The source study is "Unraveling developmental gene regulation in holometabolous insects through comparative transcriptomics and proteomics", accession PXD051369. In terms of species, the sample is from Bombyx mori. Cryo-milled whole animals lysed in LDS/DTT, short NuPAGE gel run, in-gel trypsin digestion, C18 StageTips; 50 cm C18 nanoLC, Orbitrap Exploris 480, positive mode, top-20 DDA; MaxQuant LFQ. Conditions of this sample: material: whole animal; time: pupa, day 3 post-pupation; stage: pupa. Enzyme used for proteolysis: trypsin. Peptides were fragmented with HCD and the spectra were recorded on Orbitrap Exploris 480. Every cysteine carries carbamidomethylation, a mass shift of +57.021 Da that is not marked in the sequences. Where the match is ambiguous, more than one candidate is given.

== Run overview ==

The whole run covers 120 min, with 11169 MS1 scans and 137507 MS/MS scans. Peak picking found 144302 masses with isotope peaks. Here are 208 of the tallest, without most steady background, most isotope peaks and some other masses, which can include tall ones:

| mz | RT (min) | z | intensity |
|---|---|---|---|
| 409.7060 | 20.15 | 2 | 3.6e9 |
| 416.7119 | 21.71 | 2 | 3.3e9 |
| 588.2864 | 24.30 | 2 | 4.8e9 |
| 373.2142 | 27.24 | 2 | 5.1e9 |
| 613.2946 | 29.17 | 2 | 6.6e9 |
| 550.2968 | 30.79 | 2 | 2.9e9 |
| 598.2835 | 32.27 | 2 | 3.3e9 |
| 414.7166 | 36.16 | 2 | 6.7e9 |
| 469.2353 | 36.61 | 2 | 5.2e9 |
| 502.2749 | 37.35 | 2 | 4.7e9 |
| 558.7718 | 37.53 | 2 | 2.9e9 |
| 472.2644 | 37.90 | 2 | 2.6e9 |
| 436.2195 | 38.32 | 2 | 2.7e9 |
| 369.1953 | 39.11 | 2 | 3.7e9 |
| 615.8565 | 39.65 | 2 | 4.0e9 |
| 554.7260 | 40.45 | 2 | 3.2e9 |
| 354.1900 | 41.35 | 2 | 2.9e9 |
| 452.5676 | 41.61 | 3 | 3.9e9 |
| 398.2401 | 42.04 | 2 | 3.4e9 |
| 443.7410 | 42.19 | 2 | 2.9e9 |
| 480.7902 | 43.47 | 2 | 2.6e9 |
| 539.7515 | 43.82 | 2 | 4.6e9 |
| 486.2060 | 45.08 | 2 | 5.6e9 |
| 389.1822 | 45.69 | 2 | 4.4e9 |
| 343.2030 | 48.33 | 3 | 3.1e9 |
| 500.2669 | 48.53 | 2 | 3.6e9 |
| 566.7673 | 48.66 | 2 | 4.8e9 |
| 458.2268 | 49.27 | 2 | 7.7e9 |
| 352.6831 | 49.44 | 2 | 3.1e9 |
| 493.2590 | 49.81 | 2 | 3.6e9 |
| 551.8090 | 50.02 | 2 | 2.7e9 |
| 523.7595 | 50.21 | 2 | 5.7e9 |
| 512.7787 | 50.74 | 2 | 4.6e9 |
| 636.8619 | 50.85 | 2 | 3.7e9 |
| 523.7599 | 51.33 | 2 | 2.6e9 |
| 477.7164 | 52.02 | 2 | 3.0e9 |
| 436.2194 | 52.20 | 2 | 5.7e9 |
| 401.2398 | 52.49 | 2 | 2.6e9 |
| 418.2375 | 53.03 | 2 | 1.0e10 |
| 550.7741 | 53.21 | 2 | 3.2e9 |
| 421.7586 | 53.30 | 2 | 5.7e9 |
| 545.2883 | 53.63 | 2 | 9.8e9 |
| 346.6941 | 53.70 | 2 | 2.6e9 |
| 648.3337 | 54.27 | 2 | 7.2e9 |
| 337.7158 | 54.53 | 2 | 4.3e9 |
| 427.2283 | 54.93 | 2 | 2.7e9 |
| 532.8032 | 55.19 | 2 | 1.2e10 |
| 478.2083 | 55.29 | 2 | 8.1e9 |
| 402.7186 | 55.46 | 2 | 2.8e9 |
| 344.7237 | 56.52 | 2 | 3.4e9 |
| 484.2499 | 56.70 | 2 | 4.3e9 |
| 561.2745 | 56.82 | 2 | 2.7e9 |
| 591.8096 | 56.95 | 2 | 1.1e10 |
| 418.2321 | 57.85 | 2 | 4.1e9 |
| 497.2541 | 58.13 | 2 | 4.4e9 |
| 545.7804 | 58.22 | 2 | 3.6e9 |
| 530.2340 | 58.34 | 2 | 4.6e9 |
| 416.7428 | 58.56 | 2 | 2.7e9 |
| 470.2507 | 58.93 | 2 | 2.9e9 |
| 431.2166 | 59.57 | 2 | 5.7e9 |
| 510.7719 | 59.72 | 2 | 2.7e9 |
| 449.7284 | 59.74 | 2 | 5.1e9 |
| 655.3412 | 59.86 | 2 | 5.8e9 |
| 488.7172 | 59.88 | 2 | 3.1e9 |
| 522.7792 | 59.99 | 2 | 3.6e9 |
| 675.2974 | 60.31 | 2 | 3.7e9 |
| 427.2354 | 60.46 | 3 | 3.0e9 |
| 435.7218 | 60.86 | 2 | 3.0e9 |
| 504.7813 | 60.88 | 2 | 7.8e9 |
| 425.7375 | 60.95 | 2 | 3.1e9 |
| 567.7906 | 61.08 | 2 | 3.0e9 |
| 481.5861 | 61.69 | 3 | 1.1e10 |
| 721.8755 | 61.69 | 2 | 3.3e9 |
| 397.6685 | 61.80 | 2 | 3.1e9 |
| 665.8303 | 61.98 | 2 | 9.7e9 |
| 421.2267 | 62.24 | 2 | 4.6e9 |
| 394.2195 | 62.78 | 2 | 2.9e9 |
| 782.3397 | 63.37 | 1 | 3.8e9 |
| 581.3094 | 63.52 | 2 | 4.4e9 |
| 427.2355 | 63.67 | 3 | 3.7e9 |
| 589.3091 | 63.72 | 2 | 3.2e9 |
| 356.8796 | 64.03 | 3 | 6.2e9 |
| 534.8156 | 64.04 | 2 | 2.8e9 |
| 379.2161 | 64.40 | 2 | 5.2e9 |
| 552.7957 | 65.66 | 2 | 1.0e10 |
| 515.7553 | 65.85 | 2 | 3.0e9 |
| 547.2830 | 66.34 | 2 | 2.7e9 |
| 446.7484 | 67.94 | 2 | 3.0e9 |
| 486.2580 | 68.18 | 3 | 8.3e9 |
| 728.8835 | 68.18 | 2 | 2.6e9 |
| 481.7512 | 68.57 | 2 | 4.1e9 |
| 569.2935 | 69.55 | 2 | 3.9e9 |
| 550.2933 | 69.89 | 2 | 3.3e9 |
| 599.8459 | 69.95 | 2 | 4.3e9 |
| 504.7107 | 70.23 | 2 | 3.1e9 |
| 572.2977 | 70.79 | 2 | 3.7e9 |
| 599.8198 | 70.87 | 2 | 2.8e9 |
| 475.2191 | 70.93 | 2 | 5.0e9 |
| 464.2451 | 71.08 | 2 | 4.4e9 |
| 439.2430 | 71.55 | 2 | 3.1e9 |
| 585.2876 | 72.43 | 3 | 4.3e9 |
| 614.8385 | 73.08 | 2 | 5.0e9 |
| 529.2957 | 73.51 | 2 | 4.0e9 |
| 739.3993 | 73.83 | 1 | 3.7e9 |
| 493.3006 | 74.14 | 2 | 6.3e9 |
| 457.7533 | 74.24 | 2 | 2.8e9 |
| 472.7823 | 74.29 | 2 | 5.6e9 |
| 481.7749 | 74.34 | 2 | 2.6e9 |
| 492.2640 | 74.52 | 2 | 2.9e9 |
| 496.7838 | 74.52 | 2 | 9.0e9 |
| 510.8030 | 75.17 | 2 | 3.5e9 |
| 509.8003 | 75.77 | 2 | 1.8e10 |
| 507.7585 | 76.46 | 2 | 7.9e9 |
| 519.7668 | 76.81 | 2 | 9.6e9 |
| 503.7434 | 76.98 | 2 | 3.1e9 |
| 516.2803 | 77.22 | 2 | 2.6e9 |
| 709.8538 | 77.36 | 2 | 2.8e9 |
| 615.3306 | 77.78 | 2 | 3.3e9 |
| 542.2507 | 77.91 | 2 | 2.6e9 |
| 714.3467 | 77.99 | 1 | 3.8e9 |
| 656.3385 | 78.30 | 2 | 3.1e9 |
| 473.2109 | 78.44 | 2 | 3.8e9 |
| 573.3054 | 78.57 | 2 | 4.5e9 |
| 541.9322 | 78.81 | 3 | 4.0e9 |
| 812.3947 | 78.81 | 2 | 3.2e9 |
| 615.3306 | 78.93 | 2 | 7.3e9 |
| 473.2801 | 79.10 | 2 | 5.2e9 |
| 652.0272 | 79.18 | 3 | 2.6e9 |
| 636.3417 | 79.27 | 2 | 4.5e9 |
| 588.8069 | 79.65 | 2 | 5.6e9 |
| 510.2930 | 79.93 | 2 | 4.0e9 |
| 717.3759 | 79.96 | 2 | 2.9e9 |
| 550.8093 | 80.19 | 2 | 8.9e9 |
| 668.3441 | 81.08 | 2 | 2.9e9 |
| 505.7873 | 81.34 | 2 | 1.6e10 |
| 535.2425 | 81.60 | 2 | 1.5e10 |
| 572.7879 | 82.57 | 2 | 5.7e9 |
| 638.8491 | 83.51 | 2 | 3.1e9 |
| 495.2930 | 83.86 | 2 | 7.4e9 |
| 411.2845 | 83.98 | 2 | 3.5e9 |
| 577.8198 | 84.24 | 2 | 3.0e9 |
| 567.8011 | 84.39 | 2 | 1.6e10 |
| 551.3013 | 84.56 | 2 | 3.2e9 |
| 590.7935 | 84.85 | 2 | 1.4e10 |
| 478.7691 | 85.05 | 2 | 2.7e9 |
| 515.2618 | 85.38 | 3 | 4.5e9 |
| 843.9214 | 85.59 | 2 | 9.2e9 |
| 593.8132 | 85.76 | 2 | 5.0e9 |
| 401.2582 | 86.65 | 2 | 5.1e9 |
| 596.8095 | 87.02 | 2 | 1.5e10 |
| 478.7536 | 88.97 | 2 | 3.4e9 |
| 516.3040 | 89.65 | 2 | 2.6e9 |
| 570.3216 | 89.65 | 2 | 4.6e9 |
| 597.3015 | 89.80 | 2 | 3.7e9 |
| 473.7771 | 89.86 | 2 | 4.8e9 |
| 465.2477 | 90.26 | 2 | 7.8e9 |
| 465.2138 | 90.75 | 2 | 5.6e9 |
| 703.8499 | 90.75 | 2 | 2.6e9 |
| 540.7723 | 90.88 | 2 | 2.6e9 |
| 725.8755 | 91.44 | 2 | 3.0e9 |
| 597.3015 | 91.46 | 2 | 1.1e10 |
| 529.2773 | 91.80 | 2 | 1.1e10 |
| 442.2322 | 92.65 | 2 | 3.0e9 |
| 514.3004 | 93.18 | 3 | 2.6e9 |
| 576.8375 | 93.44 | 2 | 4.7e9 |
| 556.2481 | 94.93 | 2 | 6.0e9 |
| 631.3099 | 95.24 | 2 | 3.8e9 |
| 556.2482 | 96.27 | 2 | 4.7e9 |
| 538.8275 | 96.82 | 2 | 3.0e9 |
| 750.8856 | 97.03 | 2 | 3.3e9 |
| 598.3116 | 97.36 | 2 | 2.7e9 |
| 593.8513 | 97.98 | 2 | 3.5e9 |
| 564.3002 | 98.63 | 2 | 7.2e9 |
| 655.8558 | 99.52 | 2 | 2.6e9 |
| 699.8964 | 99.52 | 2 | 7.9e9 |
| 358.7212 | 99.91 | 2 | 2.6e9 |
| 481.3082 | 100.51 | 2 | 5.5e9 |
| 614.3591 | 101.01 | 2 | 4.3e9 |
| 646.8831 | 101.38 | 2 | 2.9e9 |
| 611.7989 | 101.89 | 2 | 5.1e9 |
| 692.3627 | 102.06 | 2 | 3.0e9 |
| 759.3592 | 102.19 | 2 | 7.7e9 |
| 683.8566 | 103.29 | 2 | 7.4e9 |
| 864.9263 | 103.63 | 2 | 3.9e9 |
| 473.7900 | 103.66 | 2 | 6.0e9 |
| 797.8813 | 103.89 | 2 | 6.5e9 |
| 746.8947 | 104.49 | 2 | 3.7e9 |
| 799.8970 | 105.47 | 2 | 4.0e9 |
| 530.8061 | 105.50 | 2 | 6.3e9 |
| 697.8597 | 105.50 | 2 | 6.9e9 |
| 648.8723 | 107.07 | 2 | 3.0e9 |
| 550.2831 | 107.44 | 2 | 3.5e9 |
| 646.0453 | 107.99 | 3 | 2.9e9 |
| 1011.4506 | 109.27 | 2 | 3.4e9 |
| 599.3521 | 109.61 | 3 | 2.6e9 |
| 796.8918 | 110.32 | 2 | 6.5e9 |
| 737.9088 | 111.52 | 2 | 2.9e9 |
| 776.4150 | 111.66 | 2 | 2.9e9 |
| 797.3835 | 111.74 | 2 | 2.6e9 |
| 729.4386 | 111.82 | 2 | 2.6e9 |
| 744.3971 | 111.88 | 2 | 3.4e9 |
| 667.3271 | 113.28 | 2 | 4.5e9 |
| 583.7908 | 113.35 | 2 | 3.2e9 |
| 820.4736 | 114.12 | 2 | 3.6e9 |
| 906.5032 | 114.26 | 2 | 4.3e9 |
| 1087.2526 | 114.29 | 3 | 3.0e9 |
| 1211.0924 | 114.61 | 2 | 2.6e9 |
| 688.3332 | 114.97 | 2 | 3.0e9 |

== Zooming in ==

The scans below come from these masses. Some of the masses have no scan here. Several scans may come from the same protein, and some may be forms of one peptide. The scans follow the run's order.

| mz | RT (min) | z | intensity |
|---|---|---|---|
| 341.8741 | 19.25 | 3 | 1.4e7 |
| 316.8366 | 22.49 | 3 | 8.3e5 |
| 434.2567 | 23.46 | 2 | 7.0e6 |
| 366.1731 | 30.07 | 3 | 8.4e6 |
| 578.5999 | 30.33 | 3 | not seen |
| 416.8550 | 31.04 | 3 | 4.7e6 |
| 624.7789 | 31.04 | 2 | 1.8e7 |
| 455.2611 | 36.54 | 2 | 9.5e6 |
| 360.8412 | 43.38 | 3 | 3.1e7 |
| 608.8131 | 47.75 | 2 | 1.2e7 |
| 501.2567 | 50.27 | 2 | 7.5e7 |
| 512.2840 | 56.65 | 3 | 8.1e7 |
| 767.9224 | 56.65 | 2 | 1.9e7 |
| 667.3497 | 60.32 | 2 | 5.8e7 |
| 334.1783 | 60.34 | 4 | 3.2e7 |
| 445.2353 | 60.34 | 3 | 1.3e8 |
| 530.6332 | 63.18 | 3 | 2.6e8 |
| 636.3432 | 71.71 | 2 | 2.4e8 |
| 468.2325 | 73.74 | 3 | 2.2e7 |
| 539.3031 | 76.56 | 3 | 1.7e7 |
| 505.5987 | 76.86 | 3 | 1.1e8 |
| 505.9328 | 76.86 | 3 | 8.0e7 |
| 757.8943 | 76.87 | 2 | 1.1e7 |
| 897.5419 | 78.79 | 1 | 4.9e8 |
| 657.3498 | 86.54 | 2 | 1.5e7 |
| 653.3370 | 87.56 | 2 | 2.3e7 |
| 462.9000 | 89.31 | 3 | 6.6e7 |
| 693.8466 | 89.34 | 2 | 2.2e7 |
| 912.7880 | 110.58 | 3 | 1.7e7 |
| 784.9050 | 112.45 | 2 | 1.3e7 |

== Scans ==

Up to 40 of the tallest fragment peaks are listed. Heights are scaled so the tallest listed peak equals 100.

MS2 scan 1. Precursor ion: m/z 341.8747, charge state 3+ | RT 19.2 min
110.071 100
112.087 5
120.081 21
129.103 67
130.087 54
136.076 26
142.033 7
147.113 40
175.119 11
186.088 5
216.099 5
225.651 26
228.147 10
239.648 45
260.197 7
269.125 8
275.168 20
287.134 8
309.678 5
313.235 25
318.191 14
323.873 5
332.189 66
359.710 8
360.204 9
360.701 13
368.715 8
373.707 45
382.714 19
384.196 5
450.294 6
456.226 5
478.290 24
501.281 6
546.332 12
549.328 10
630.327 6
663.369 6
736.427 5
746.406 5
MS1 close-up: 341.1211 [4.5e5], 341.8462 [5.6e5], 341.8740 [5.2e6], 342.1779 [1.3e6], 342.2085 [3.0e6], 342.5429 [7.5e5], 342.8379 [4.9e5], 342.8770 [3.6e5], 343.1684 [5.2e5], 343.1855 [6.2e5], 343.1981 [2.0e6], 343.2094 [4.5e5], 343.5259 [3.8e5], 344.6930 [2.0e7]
Fragment ions: 147.113 -> y1, 260.197 -> y2, 546.332 -> y5, 228.147 -> b2, 478.290 -> b4, 239.648 -> b4^2+, 549.328 -> b5, 275.168 -> b5^2+, 663.369 -> b6, 332.189 -> b6^2+, 382.714 -> b7^2+, 129.103 -> y1-18, 130.087 -> y1-17, 746.406 -> b7-18, 373.707 -> b7-18^2+, 313.235 -> a3, 450.294 -> a4, 186.088 -> int(AN), 216.099 -> int(NT), 269.125 -> int(ANT-18), 287.134 -> int(ANT), 110.071 -> Imm-H, 112.087 -> Imm-R-17
Likeliest peptide: RALHANTIK
Reliability: confident, 99%
Alternative assignments: -
From: Eukaryotic initiation factor 4A (692781, Q1HPW2)

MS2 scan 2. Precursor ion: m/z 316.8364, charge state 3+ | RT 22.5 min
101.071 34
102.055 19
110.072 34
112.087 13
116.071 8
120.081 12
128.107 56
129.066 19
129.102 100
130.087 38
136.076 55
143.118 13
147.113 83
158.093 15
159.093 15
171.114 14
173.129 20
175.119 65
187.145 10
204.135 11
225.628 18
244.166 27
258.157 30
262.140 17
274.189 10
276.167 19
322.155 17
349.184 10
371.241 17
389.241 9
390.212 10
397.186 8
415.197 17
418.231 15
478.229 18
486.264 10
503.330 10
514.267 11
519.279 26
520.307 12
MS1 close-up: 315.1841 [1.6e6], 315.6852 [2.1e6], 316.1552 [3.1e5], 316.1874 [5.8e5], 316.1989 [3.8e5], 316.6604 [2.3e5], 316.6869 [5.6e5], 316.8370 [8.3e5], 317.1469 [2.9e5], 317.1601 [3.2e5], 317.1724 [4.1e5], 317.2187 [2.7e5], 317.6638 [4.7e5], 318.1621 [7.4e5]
Fragment ions: 175.119 -> y1, 322.155 -> y2, 415.197 -> b3, 514.267 -> b4, 158.093 -> y1-17, 371.241 -> y3-64, 397.186 -> b3-18, 102.055 -> a1, 258.157 -> a2, 486.264 -> a4, 112.087 -> Imm-R-17
Likeliest peptide: EREVIM[+15.9949]R
Reliability: fairly confident, 95%
Alternative assignments: -
From: Eukaryotic initiation factor 4A (692781, Q1HPW2)

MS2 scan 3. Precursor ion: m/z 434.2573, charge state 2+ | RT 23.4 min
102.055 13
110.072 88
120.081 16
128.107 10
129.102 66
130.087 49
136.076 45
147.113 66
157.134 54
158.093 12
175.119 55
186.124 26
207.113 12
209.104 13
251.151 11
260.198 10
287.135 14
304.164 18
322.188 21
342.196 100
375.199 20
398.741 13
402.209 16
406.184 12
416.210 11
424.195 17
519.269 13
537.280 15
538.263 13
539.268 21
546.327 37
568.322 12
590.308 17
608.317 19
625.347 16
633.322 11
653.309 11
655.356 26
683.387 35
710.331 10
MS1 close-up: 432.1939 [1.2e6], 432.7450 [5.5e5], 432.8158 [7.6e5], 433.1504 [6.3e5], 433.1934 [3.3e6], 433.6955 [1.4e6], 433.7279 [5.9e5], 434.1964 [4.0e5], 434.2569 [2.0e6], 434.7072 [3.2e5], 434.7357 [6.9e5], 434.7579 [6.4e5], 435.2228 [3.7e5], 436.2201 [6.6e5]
Against scan 1, this peptide measures about 156.10 Da lighter. The peaks in common include scan 1's y1, y2 and y5. Moved by the same mass: that scan's b4 to 322.188 (b3 here).
Fragment ions: 147.113 -> y1, 260.198 -> y2, 546.327 -> y5, 683.387 -> y6, 342.196 -> y6^2+, 398.741 -> y7^2+, 322.188 -> b3, 608.317 -> b6, 129.102 -> y1-18, 130.087 -> y1-17, 590.308 -> b6-18, 157.134 -> a2, 209.104 -> int(HA), 251.151 -> int(LH), 287.135 -> int(ANT), 424.195 -> int(HANT), 110.072 -> Imm-H
Likeliest peptide: ALHANTIK
Reliability: confident, 99%
Alternative assignments: -
From: Eukaryotic initiation factor 4A (692781, Q1HPW2)

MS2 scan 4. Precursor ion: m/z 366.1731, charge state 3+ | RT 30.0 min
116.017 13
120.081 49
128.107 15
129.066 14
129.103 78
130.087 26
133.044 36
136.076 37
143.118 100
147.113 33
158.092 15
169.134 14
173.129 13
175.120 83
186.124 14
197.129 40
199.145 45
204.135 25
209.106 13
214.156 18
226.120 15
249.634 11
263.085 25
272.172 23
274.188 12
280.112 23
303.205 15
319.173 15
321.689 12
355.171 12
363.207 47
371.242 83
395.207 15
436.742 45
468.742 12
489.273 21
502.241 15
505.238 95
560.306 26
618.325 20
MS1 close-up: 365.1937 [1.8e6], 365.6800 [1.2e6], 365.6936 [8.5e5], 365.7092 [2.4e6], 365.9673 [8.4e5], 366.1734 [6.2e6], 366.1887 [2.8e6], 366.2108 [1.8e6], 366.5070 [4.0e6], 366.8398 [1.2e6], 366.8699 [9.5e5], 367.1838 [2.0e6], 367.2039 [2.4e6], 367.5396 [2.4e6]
Fragment ions: 175.120 -> y1, 274.188 -> y2, 371.242 -> y3, 186.124 -> y3^2+, 321.689 -> y5^2+, 395.207 -> y6^2+, 468.742 -> y7^2+, 158.092 -> y1-17, 363.207 -> y6-64^2+, 436.742 -> y7-64^2+, 133.044 -> a1, 280.112 -> a2, 120.081 -> Imm-F
Likeliest peptide: CFM[+15.9949]RDPVR
Reliability: confident, 99%
Alternative assignments: -
From: Eukaryotic initiation factor 4A (692781, Q1HPW2)

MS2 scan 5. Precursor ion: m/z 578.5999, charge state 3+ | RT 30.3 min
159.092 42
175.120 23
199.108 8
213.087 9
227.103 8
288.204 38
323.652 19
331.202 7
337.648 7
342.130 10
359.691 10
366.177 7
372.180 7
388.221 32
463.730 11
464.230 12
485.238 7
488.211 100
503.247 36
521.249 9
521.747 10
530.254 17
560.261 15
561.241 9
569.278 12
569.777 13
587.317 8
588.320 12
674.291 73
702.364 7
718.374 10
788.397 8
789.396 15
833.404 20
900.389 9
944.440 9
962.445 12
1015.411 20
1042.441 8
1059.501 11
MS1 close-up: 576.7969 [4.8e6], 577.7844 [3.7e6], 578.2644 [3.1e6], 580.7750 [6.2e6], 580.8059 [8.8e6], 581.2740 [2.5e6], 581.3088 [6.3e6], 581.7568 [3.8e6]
Fragment ions: 331.202 -> y3, 388.221 -> y4, 503.247 -> y5, 718.374 -> y7, 359.691 -> y7^2+, 833.404 -> y8, 962.445 -> y9, 1059.501 -> y10, 530.254 -> y10^2+, 488.211 -> b4, 674.291 -> b5, 337.648 -> b5^2+, 900.389 -> b7, 1015.411 -> b8, 485.238 -> y5-18, 944.440 -> y9-18, 521.249 -> y10-18^2+, 199.108 -> int(PE-28), 227.103 -> int(PE), 342.130 -> int(PED), 159.092 -> Imm-W, 521.747 -> y10-18^2+ isotope
Likeliest peptide: RSEDWPEDSKN[+0.9840]GPSK picked at isotope +1
Reliability: leaning, 80%
Alternative assignments: -
From: Eukaryotic initiation factor 4A (692781, Q1HPW2), if the peptide is right

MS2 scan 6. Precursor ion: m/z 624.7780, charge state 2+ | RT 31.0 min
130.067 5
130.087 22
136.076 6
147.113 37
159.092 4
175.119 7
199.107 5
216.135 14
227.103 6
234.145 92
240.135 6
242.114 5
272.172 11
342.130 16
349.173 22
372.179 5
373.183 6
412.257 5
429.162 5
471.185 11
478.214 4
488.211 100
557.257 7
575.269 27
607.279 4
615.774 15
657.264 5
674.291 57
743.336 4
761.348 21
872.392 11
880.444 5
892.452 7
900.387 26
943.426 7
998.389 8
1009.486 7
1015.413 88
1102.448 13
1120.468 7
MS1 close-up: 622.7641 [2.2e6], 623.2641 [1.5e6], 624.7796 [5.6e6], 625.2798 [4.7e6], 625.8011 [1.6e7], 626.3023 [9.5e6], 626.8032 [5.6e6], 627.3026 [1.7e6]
Fragment ions: 147.113 -> y1, 234.145 -> y2, 349.173 -> y3, 478.214 -> y4, 575.269 -> y5, 761.348 -> y6, 373.183 -> b3, 488.211 -> b4, 674.291 -> b5, 900.387 -> b7, 1015.413 -> b8, 1102.448 -> b9, 130.087 -> y1-17, 216.135 -> y2-18, 557.257 -> y5-18, 743.336 -> y6-18, 471.185 -> b4-17, 657.264 -> b5-17, 998.389 -> b8-17, 872.392 -> a7, 615.774 -> prec-18^2+, 199.107 -> int(PE-28), 227.103 -> int(PE), 342.130 -> int(PED), 429.162 -> int(PEDS), 159.092 -> Imm-W
Likeliest peptide: RSEDWPEDSK
Reliability: confident, 99%
Alternative assignments: -
From: Eukaryotic initiation factor 4A (692781, Q1HPW2)

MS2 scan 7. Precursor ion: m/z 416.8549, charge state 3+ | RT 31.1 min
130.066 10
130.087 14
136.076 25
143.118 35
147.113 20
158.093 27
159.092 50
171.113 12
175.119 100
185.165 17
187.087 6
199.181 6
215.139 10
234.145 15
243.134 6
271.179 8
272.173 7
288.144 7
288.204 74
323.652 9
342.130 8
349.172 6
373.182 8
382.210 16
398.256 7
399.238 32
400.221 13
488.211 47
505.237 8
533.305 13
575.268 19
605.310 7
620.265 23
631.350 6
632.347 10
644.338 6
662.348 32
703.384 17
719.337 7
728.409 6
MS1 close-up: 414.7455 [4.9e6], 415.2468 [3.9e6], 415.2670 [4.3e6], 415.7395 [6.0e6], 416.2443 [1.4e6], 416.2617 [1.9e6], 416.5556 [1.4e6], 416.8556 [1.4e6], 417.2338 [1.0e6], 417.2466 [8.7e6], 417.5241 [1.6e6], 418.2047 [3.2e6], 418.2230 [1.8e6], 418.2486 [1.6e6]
The same neutral mass as scan 6, at another charge and at about the same time. Recurring here: scan 6's b3, b4, y1, y2, y3 and y5.
Fragment ions: 147.113 -> y1, 234.145 -> y2, 349.172 -> y3, 575.268 -> y5, 373.182 -> b3, 488.211 -> b4, 130.087 -> y1-17, 342.130 -> int(PED), 159.092 -> Imm-W
Likeliest peptide: RSEDWPEDSK
Reliability: confident, 99%
Alternative assignments: -
From: Eukaryotic initiation factor 4A (692781, Q1HPW2)

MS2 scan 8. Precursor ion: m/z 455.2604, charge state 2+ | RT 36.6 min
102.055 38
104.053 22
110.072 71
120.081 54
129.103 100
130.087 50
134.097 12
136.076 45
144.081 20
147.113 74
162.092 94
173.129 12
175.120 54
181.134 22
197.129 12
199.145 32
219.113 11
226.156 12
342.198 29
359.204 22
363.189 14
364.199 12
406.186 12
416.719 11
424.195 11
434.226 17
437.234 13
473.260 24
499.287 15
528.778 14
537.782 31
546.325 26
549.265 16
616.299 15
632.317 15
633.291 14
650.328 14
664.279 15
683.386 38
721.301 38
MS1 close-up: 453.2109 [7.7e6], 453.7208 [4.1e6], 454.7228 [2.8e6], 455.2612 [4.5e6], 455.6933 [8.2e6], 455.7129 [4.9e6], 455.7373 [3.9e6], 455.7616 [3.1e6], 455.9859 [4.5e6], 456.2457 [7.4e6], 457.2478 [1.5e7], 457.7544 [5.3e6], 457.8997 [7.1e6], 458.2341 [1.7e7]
Compared with scan 3, this peptide measures about 42.01 Da heavier. Shared peaks include that scan's y1, y5, y6 and y6^2+. Moved by the same mass: that scan's b3 to 364.199, b6 to 650.328.
Fragment ions: 147.113 -> y1, 546.325 -> y5, 683.386 -> y6, 342.198 -> y6^2+, 364.199 -> b3, 650.328 -> b6, 129.103 -> y1-18, 130.087 -> y1-17, 632.317 -> b6-18, 199.145 -> a2, 424.195 -> int(HANT), 110.072 -> Imm-H
Likeliest peptide: [+42.0106]-ALHANTIK
Reliability: leaning, 75%
Alternative assignments: -
From: Eukaryotic initiation factor 4A (692781, Q1HPW2), if the peptide is right

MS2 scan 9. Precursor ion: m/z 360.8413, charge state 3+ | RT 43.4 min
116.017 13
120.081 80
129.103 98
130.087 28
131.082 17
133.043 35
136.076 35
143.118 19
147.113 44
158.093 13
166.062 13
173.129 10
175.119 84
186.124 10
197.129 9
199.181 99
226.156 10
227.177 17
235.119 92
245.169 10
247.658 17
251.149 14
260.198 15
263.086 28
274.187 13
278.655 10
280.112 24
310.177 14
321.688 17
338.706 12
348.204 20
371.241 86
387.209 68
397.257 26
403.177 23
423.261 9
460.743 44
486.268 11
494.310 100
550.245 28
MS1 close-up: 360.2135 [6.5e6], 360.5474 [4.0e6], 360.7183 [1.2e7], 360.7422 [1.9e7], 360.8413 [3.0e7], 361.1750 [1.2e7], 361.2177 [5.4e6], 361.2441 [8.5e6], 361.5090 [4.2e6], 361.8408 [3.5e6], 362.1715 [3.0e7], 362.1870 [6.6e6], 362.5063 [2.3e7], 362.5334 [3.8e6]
Relative to scan 4, this peptide measures about 16.00 Da lighter. Shared peaks include that scan's y1, y2, y3, y3^2+ and y5^2+. Shifted by that mass, divided by the ion's charge: that scan's y6^2+ to 387.209, y7^2+ to 460.743.
Fragment ions: 175.119 -> y1, 274.187 -> y2, 371.241 -> y3, 186.124 -> y3^2+, 486.268 -> y4, 321.688 -> y5^2+, 387.209 -> y6^2+, 460.743 -> y7^2+, 158.093 -> y1-17, 133.043 -> a1, 280.112 -> a2, 197.129 -> int(PV), 403.177 -> int(MRD), 550.245 -> int(FMRD), 120.081 -> Imm-F
Likeliest peptide: CFMRDPVR
Reliability: confident, 99%
Alternative assignments: -
From: Eukaryotic initiation factor 4A (692781, Q1HPW2)

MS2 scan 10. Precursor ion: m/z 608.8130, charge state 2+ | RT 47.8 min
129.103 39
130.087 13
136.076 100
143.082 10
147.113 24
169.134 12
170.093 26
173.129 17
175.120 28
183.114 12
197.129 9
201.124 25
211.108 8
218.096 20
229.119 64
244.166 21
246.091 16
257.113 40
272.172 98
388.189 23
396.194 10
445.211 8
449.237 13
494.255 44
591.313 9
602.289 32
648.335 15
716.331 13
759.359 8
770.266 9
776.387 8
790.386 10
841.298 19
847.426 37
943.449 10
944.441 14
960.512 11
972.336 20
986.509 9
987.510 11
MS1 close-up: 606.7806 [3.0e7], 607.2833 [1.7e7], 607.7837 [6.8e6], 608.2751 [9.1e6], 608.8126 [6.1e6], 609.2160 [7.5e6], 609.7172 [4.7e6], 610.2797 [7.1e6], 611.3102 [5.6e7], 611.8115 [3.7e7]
Fragment ions: 147.113 -> y1, 449.237 -> y5, 648.335 -> y7, 776.387 -> y8, 847.426 -> y9, 960.512 -> y10, 257.113 -> b2, 129.103 -> y1-18, 130.087 -> y1-17, 759.359 -> y8-17, 229.119 -> a2
Likeliest peptide: [+42.0106]-DVIAQAQSGTGK
Reliability: leaning, 75%
Alternative assignments: -
From: Eukaryotic initiation factor 4A (692781, Q1HPW2), if the peptide is right

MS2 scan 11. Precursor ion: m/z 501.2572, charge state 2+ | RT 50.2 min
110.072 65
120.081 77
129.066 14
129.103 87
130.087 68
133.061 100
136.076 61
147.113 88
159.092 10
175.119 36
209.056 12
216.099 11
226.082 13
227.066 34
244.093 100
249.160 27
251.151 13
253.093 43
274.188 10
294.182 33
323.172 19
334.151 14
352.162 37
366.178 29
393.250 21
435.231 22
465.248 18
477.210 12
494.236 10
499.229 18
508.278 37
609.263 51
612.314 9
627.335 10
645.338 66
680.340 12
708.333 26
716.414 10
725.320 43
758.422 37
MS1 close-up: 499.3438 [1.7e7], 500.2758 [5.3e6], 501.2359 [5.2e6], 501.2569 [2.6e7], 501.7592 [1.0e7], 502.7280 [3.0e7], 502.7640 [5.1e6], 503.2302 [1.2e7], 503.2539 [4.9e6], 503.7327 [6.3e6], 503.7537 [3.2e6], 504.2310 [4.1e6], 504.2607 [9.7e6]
Fragment ions: 147.113 -> y1, 294.182 -> y2, 393.250 -> y3, 508.278 -> y4, 645.338 -> y5, 323.172 -> y5^2+, 758.422 -> y6, 244.093 -> b2, 494.236 -> b4, 609.263 -> b5, 708.333 -> b6, 129.103 -> y1-18, 130.087 -> y1-17, 435.231 -> y7-17^2+, 226.082 -> b2-18, 227.066 -> b2-17, 477.210 -> b4-17, 216.099 -> a2, 680.340 -> a6, 251.151 -> int(IH), 253.093 -> int(HD), 352.162 -> int(HDV), 366.178 -> int(IHD), 465.248 -> int(IHDV), 499.229 -> int(HDVF), 110.072 -> Imm-H, 120.081 -> Imm-F
Likeliest peptide: DQIHDVFK
Reliability: confident, 99%
Alternative assignments: -
From: Eukaryotic initiation factor 4A (692781, Q1HPW2)

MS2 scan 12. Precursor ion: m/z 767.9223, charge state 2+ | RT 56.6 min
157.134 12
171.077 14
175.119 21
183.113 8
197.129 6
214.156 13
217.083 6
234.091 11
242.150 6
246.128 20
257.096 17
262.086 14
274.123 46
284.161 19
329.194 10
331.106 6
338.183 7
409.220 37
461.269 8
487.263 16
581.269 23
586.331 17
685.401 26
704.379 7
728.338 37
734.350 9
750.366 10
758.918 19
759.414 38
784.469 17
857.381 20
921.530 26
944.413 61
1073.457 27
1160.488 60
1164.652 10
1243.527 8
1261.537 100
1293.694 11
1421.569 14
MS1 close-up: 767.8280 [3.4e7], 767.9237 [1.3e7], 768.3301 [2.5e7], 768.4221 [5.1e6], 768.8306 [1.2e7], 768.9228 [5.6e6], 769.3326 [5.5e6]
Fragment ions: 175.119 -> y1, 329.194 -> y3, 487.263 -> y5, 586.331 -> y6, 685.401 -> y7, 784.469 -> y8, 921.530 -> y9, 461.269 -> y9^2+, 1164.652 -> y12, 1293.694 -> y13, 242.150 -> b2, 734.350 -> b7-17, 214.156 -> a2, 758.918 -> prec-18^2+, 759.414 -> prec-17^2+
Likeliest peptide: QLESGVHVVVGTPGR
Reliability: confident, 99%
Alternative assignments: -
From: Eukaryotic initiation factor 4A (692781, Q1HPW2)

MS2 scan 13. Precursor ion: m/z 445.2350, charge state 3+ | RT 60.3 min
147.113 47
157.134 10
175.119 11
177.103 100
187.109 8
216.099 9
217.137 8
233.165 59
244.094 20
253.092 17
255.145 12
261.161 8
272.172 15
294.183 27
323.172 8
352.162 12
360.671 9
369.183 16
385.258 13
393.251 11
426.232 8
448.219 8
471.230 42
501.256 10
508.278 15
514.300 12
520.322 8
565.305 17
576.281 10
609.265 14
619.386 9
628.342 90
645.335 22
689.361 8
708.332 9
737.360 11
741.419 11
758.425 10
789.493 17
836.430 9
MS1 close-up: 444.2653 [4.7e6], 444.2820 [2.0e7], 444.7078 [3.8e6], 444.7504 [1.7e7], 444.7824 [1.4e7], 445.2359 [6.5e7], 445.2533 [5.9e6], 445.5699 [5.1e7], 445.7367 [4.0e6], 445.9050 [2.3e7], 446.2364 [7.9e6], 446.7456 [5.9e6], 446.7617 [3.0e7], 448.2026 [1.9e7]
Relative to scan 11, this peptide measures about 332.18 Da heavier. Recurring here: scan 11's y1, y2, y3, y4, y5, y5^2+ and y6. Shifted by that mass: scan 11's b2 to 576.281 (b5 here).
Fragment ions: 147.113 -> y1, 294.183 -> y2, 393.251 -> y3, 508.278 -> y4, 645.335 -> y5, 323.172 -> y5^2+, 758.425 -> y6, 501.256 -> y8^2+, 565.305 -> y9^2+, 426.232 -> y10^3+, 448.219 -> b4, 576.281 -> b5, 689.361 -> b6, 471.230 -> b8^2+, 216.099 -> b4-17^2+, 177.103 -> a2, 244.094 -> int(DQ), 253.092 -> int(HD), 352.162 -> int(HDV)
Likeliest peptide: GFKDQIHDVFK
Reliability: confident, 99%
Alternative assignments: -
From: Eukaryotic initiation factor 4A (692781, Q1HPW2)

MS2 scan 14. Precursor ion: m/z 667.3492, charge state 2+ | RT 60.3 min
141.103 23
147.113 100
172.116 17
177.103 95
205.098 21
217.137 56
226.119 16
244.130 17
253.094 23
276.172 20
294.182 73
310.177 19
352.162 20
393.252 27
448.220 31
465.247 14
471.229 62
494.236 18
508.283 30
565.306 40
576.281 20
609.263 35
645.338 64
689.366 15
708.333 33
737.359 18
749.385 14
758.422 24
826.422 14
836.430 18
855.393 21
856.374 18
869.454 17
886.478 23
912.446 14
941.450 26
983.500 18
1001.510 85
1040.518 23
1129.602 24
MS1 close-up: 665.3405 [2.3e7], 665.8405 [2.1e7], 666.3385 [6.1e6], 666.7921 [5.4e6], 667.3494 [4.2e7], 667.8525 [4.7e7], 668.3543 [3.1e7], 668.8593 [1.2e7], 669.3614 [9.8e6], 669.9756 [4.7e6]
The same neutral mass as scan 13, at another charge and at about the same time. Shared peaks include that scan's b8^2+, y1, y2, y3, y4, y5, y6 and y9^2+.
Fragment ions: 147.113 -> y1, 294.182 -> y2, 393.252 -> y3, 508.283 -> y4, 645.338 -> y5, 758.422 -> y6, 886.478 -> y7, 1001.510 -> y8, 1129.602 -> y9, 565.306 -> y9^2+, 205.098 -> b2, 448.220 -> b4, 576.281 -> b5, 689.366 -> b6, 826.422 -> b7, 941.450 -> b8, 471.229 -> b8^2+, 1040.518 -> b9, 276.172 -> y2-18, 869.454 -> y7-17, 983.500 -> y8-18, 177.103 -> a2, 244.130 -> int(KD), 253.094 -> int(HD), 352.162 -> int(HDV), 465.247 -> int(IHDV), 494.236 -> int(DQIH)
Likeliest peptide: GFKDQIHDVFK
Reliability: confident, 99%
Alternative assignments: -
From: Eukaryotic initiation factor 4A (692781, Q1HPW2)

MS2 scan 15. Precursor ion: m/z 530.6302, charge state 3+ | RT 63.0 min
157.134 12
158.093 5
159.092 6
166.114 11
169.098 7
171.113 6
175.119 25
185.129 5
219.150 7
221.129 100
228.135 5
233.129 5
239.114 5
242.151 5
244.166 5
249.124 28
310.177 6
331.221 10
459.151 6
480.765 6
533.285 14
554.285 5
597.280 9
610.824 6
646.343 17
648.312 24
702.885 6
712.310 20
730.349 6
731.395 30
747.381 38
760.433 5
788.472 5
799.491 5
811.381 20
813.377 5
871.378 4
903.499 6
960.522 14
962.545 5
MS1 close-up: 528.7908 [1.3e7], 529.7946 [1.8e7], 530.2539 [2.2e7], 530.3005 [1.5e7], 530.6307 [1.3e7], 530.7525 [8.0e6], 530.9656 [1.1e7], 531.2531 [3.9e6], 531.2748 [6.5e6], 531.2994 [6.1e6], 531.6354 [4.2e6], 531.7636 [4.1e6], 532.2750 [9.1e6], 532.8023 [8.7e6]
Fragment ions: 175.119 -> y1, 331.221 -> y2, 166.114 -> y2^2+, 747.381 -> y6, 554.285 -> y9^2+, 610.824 -> y10^2+, 646.343 -> y11^2+, 702.885 -> y12^2+, 731.395 -> y13^2+, 158.093 -> y1-17, 730.349 -> y6-17, 169.098 -> b2-17, 242.151 -> int(GIA)
Likeliest peptide: KGIAINFVTEADRR
Reliability: confident, 99%
Alternative assignments: -
From: Eukaryotic initiation factor 4A (692781, Q1HPW2)

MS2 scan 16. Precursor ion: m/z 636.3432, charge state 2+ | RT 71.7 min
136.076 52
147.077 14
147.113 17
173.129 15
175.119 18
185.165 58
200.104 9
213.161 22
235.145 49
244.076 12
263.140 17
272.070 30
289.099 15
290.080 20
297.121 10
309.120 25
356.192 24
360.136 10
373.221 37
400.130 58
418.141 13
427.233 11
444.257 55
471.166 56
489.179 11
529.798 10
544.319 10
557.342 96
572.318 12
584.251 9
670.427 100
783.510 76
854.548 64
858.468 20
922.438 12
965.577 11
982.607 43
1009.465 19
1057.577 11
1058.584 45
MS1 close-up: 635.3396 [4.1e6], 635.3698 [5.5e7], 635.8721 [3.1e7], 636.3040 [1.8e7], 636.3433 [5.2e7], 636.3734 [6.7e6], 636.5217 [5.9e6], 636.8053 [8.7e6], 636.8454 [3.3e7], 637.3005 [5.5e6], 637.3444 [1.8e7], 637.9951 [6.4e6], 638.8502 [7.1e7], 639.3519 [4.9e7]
Fragment ions: 175.119 -> y1, 373.221 -> y3, 444.257 -> y4, 557.342 -> y5, 670.427 -> y6, 783.510 -> y7, 854.548 -> y8, 982.607 -> y9, 290.080 -> b2, 418.141 -> b3, 489.179 -> b4, 356.192 -> y3-17, 427.233 -> y4-17, 965.577 -> y9-17, 272.070 -> b2-18, 400.130 -> b3-18, 471.166 -> b4-18, 584.251 -> b5-18, 200.104 -> int(QA), 289.099 -> int(CQ), 360.136 -> int(CQA)
Likeliest peptide: ECQALILAPTR
Reliability: confident, 99%
Alternative assignments: -
From: Eukaryotic initiation factor 4A (692781, Q1HPW2)

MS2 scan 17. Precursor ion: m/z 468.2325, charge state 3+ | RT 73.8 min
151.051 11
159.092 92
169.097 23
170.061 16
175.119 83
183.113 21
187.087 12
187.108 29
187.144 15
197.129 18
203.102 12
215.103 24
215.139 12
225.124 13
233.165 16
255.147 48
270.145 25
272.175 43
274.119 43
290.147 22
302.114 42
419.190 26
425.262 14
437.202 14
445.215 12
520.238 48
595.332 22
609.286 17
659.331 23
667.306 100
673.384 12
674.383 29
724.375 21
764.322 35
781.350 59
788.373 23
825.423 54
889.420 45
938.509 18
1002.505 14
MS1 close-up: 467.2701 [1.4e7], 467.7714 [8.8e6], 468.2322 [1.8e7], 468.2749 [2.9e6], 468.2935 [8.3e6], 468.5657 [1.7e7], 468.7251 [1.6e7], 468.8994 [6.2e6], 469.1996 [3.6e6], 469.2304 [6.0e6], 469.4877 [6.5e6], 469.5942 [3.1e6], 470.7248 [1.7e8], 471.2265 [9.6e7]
Fragment ions: 175.119 -> y1, 425.262 -> y3, 659.331 -> y5, 788.373 -> y6, 889.420 -> y7, 445.215 -> y7^2+, 1002.505 -> y8, 215.103 -> b2, 595.332 -> y5-64, 724.375 -> y6-64, 825.423 -> y7-64, 938.509 -> y8-64, 187.108 -> a2, 159.092 -> Imm-W
Likeliest peptide: VDWLTESM[+15.9949]HLR
Reliability: confident, 99%
Alternative assignments: -
From: Eukaryotic initiation factor 4A (692781, Q1HPW2)

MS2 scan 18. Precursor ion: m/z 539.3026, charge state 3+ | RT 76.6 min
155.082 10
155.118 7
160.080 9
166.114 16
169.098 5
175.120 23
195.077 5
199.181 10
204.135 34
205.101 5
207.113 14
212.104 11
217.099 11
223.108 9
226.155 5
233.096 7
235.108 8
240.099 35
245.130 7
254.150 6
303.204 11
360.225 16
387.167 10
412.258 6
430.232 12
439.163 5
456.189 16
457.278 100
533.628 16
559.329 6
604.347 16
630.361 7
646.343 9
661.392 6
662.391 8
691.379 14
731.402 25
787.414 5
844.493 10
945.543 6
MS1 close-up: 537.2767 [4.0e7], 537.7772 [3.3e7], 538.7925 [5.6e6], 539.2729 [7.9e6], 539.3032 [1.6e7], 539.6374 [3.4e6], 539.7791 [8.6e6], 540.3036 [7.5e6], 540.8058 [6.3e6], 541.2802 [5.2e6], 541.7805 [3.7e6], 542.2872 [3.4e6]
Fragment ions: 175.120 -> y1, 166.114 -> y2^2+, 646.343 -> y11^2+, 731.402 -> y13^2+, 155.118 -> b1, 533.628 -> prec-17^3+
Likeliest peptide: [+26.0157]-KGIAINFVTEADRR
Reliability: tentative, 40%
Alternative assignments: -
From: Eukaryotic initiation factor 4A (692781, Q1HPW2), if the peptide is right

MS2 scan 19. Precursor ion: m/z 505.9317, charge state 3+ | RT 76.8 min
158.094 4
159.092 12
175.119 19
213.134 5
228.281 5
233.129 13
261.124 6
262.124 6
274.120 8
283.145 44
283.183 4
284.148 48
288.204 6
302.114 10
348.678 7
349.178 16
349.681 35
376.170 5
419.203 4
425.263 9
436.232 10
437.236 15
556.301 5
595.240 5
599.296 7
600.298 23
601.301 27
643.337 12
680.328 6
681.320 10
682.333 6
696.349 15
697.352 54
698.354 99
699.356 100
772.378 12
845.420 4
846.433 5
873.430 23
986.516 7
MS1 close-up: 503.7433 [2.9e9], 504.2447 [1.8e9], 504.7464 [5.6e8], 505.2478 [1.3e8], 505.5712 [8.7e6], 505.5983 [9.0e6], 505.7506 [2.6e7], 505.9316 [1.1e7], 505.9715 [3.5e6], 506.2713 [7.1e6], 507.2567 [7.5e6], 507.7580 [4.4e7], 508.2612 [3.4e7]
Fragment ions: 175.119 -> y1, 288.204 -> y2, 425.263 -> y3, 213.134 -> y3^2+, 556.301 -> y4, 643.337 -> y5, 772.378 -> y6, 873.430 -> y7, 986.516 -> y8, 158.094 -> y1-17, 159.092 -> Imm-W
Likeliest peptide: KVDWLTESMHLR picked at isotope +1
Reliability: confident, 99%
Alternative assignments: -
From: Eukaryotic initiation factor 4A (692781, Q1HPW2)

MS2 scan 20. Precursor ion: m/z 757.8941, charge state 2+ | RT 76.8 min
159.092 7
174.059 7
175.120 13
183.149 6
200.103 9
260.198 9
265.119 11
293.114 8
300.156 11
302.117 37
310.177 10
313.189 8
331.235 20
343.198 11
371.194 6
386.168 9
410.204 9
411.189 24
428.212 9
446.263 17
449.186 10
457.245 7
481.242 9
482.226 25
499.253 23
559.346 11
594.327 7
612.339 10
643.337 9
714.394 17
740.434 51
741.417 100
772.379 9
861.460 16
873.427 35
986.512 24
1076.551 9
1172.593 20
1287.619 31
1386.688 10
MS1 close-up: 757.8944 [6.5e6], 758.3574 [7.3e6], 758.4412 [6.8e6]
Fragment ions: 175.120 -> y1, 643.337 -> y5, 772.379 -> y6, 873.427 -> y7, 986.512 -> y8, 1172.593 -> y9, 1287.619 -> y10, 1386.688 -> y11, 343.198 -> b3, 159.092 -> Imm-W
Likeliest peptide: KVDWLTESMHLR
Reliability: confident, 99%
Alternative assignments: -
From: Eukaryotic initiation factor 4A (692781, Q1HPW2)

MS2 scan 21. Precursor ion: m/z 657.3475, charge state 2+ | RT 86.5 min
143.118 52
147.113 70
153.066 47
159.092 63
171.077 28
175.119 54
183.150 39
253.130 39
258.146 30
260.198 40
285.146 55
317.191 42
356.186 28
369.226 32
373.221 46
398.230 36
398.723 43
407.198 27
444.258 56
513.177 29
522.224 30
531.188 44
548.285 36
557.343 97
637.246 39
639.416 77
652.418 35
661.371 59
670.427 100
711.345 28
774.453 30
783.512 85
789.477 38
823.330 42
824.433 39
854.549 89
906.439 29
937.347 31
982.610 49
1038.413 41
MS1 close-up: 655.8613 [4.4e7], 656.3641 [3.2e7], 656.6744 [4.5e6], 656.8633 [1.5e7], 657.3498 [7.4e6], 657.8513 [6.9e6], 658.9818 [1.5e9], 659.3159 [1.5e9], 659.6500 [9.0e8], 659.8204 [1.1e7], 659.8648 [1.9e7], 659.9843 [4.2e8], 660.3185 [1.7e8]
Relative to scan 16, this peptide measures about 42.01 Da heavier. Shared peaks include scan 16's y1, y3, y4, y5, y6, y7, y8 and y9. Shifted by that mass: that scan's b4 to 531.188.
Fragment ions: 175.119 -> y1, 373.221 -> y3, 444.258 -> y4, 557.343 -> y5, 670.427 -> y6, 783.512 -> y7, 854.549 -> y8, 982.610 -> y9, 531.188 -> b4, 652.418 -> y6-18, 513.177 -> b4-18
Likeliest peptide: [+42.0106]-ECQALILAPTR
Reliability: fairly confident, 90%
Alternative assignments: -
From: Eukaryotic initiation factor 4A (692781, Q1HPW2)

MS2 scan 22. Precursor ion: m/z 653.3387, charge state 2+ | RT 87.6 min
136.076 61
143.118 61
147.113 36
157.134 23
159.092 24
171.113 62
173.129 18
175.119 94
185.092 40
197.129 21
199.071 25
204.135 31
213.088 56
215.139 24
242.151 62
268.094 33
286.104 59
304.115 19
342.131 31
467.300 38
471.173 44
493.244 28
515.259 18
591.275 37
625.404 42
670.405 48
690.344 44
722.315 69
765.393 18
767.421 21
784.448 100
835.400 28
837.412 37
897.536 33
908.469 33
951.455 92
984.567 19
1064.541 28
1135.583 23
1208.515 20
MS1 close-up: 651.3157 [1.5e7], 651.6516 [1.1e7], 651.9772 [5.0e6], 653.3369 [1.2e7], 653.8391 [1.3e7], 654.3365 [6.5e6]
Fragment ions: 175.119 -> y1, 591.275 -> y5, 690.344 -> y6, 837.412 -> y7, 951.455 -> y8, 1064.541 -> y9, 1135.583 -> y10, 171.113 -> b2, 242.151 -> b3, 143.118 -> a2
Likeliest peptide: GIAINFVTEADR
Reliability: fairly confident, 90%
Alternative assignments: -
From: Eukaryotic initiation factor 4A (692781, Q1HPW2)

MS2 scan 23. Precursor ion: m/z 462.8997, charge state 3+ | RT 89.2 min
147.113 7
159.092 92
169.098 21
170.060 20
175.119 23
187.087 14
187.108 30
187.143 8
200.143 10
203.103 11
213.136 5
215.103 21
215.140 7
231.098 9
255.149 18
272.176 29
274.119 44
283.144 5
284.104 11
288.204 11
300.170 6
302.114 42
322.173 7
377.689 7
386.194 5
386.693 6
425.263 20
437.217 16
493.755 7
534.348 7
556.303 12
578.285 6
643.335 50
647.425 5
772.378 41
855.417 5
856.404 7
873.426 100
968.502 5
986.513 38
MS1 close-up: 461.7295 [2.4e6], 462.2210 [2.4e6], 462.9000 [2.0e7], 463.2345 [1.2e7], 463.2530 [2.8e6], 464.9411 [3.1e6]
Compared with scan 17, this peptide measures about 16.00 Da lighter. Recurring here: that scan's b2, y1 and y3. Moved by the same mass, divided by the ion's charge: that scan's y5 to 643.335, y6 to 772.378, y7 to 873.426, y7^2+ to 437.217, y8 to 986.513.
Fragment ions: 175.119 -> y1, 288.204 -> y2, 425.263 -> y3, 213.136 -> y3^2+, 556.303 -> y4, 643.335 -> y5, 322.173 -> y5^2+, 772.378 -> y6, 386.693 -> y6^2+, 873.426 -> y7, 437.217 -> y7^2+, 986.513 -> y8, 493.755 -> y8^2+, 215.103 -> b2, 377.689 -> y6-18^2+, 855.417 -> y7-18, 856.404 -> y7-17, 968.502 -> y8-18, 578.285 -> y9-17^2+, 187.108 -> a2, 187.143 -> int(LT-28), 203.103 -> int(TE-28), 215.140 -> int(LT), 231.098 -> int(TE), 272.176 -> int(WL-28), 274.119 -> int(DW-28), 300.170 -> int(WL), 302.114 -> int(DW), 159.092 -> Imm-W
Likeliest peptide: VDWLTESMHLR
Reliability: confident, 99%
Alternative assignments: -
From: Eukaryotic initiation factor 4A (692781, Q1HPW2)

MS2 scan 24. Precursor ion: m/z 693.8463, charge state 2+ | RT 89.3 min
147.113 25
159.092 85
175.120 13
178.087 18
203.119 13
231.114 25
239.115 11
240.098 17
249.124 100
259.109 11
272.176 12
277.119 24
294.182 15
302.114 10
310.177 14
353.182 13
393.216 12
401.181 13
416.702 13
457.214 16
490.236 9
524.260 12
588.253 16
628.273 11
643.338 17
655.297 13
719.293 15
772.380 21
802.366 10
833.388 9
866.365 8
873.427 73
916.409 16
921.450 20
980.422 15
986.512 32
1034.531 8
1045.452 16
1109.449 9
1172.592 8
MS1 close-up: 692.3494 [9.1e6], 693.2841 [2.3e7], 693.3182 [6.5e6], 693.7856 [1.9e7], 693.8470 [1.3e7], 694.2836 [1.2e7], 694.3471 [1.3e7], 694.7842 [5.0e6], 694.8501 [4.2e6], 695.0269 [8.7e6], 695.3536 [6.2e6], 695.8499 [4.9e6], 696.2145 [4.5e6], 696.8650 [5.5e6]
Same neutral mass as scan 23, at another charge and at about the same time. Recurring here: scan 23's y1, y5, y6, y7 and y8.
Fragment ions: 175.120 -> y1, 643.338 -> y5, 772.380 -> y6, 873.427 -> y7, 986.512 -> y8, 1172.592 -> y9, 401.181 -> b3, 159.092 -> Imm-W
Likeliest peptide: VDWLTESMHLR
Reliability: confident, 99%
Alternative assignments: -
From: Eukaryotic initiation factor 4A (692781, Q1HPW2)

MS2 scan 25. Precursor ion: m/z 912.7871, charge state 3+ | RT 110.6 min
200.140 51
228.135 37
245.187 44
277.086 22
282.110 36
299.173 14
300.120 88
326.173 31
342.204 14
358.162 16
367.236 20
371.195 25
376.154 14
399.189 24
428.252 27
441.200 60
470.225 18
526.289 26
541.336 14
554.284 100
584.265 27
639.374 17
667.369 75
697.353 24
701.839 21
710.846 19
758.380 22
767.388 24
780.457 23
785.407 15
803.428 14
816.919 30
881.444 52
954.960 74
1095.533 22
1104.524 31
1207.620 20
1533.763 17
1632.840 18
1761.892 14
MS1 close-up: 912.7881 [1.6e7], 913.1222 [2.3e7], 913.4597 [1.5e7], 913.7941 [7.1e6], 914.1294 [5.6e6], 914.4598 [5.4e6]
Fragment ions: 245.187 -> y2, 1104.524 -> y10, 428.252 -> b4, 541.336 -> b5, 785.407 -> b7, 1095.533 -> b9, 710.846 -> b12^2+, 1533.763 -> b13, 767.388 -> b13^2+, 1632.840 -> b14, 816.919 -> b14^2+, 1761.892 -> b15, 881.444 -> b15^2+, 954.960 -> b16^2+, 342.204 -> y3-17, 701.839 -> b12-18^2+, 758.380 -> b13-18^2+, 282.110 -> int(PSD-18), 299.173 -> int(ANL), 300.120 -> int(PSD), 358.162 -> int(DIE), 376.154 -> int(VEM[+15.9949]), 399.189 -> int(PSDV), 470.225 -> int(PSDVA)
Likeliest peptide: ALKDIEDFYHTSIVEM[+15.9949]PSDVANLI
Reliability: fairly confident, 90%
Alternative assignments: -
From: Eukaryotic initiation factor 4A (692781, Q1HPW2)

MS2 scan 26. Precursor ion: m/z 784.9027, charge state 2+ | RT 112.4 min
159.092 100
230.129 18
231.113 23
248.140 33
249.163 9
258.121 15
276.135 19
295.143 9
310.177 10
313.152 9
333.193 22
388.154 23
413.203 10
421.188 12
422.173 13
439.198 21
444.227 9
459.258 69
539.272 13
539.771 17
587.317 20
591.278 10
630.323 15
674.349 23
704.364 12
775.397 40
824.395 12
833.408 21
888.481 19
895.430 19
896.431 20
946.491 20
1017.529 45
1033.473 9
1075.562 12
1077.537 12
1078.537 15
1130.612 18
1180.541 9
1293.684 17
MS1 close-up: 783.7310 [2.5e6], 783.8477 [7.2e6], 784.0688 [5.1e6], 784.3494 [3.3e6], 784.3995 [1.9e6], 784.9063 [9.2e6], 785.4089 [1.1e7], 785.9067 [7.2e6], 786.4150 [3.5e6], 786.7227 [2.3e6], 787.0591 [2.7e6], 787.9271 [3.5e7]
Fragment ions: 333.193 -> y2, 591.278 -> y4, 704.364 -> y5, 833.408 -> y6, 946.491 -> y7, 1017.529 -> y8, 1130.612 -> y9, 1293.684 -> y10, 276.135 -> b2, 439.198 -> b3, 444.227 -> y3-18, 421.188 -> b3-18, 422.173 -> b3-17, 248.140 -> a2, 159.092 -> Imm-W
Likeliest peptide: QFYIAIELEEWK
Reliability: confident, 99%
Alternative assignments: -
From: Eukaryotic initiation factor 4A (692781, Q1HPW2)

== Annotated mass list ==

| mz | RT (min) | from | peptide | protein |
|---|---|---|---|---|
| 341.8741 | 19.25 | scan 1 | RALHANTIK | Eukaryotic initiation factor 4A (Q1HPW2) |
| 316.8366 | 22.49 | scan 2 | EREVIM[+15.9949]R | Eukaryotic initiation factor 4A (Q1HPW2) |
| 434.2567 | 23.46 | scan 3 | ALHANTIK | Eukaryotic initiation factor 4A (Q1HPW2) |
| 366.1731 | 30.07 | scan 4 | CFM[+15.9949]RDPVR | Eukaryotic initiation factor 4A (Q1HPW2) |
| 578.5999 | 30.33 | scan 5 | RSEDWPEDSKN[+0.9840]GPSK picked at isotope +1 (uncertain) | Eukaryotic initiation factor 4A (Q1HPW2), if the peptide is right |
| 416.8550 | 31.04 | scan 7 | RSEDWPEDSK | Eukaryotic initiation factor 4A (Q1HPW2) |
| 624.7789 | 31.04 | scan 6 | RSEDWPEDSK | Eukaryotic initiation factor 4A (Q1HPW2) |
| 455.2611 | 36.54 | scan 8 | [+42.0106]-ALHANTIK (uncertain) | Eukaryotic initiation factor 4A (Q1HPW2), if the peptide is right |
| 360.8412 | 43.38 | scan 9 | CFMRDPVR | Eukaryotic initiation factor 4A (Q1HPW2) |
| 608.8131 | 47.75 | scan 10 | [+42.0106]-DVIAQAQSGTGK (uncertain) | Eukaryotic initiation factor 4A (Q1HPW2), if the peptide is right |
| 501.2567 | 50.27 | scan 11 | DQIHDVFK | Eukaryotic initiation factor 4A (Q1HPW2) |
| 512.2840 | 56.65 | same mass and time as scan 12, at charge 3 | QLESGVHVVVGTPGR | Eukaryotic initiation factor 4A (Q1HPW2) |
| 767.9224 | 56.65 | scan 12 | QLESGVHVVVGTPGR | Eukaryotic initiation factor 4A (Q1HPW2) |
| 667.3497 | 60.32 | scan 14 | GFKDQIHDVFK | Eukaryotic initiation factor 4A (Q1HPW2) |
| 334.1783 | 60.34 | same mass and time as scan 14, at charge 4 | GFKDQIHDVFK | Eukaryotic initiation factor 4A (Q1HPW2) |
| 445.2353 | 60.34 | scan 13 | GFKDQIHDVFK | Eukaryotic initiation factor 4A (Q1HPW2) |
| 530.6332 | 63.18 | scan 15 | KGIAINFVTEADRR | Eukaryotic initiation factor 4A (Q1HPW2) |
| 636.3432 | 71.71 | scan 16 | ECQALILAPTR | Eukaryotic initiation factor 4A (Q1HPW2) |
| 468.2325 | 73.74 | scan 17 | VDWLTESM[+15.9949]HLR | Eukaryotic initiation factor 4A (Q1HPW2) |
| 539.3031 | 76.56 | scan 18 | [+26.0157]-KGIAINFVTEADRR (only a guess) | Eukaryotic initiation factor 4A (Q1HPW2), if the peptide is right |
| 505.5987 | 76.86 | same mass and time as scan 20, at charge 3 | KVDWLTESMHLR | Eukaryotic initiation factor 4A (Q1HPW2) |
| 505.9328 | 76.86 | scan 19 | KVDWLTESMHLR picked at isotope +1 | Eukaryotic initiation factor 4A (Q1HPW2) |
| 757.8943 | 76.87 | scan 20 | KVDWLTESMHLR | Eukaryotic initiation factor 4A (Q1HPW2) |
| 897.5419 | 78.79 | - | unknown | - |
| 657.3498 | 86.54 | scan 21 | [+42.0106]-ECQALILAPTR | Eukaryotic initiation factor 4A (Q1HPW2) |
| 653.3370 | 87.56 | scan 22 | GIAINFVTEADR | Eukaryotic initiation factor 4A (Q1HPW2) |
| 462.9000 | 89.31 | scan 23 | VDWLTESMHLR | Eukaryotic initiation factor 4A (Q1HPW2) |
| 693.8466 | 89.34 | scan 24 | VDWLTESMHLR | Eukaryotic initiation factor 4A (Q1HPW2) |
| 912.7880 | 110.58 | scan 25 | ALKDIEDFYHTSIVEM[+15.9949]PSDVANLI | Eukaryotic initiation factor 4A (Q1HPW2) |
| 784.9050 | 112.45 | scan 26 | QFYIAIELEEWK | Eukaryotic initiation factor 4A (Q1HPW2) |

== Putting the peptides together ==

- Scans 1, 2, 3, 4, 6, 7, 9, 11, 12, 13, 14, 15, 16, 17, 19, 20, 21, 22, 23, 24, 25 and 26: 15 peptides of Eukaryotic initiation factor 4A (692781, Q1HPW2). These scans cover residues 8-17, 115-125, 161-175, 183-191, 205-215, 240-247, 262-273, 298-309, 324-330 and 383-420 of its 420 residues. Scans 5, 8, 10 and 18 may belong here too.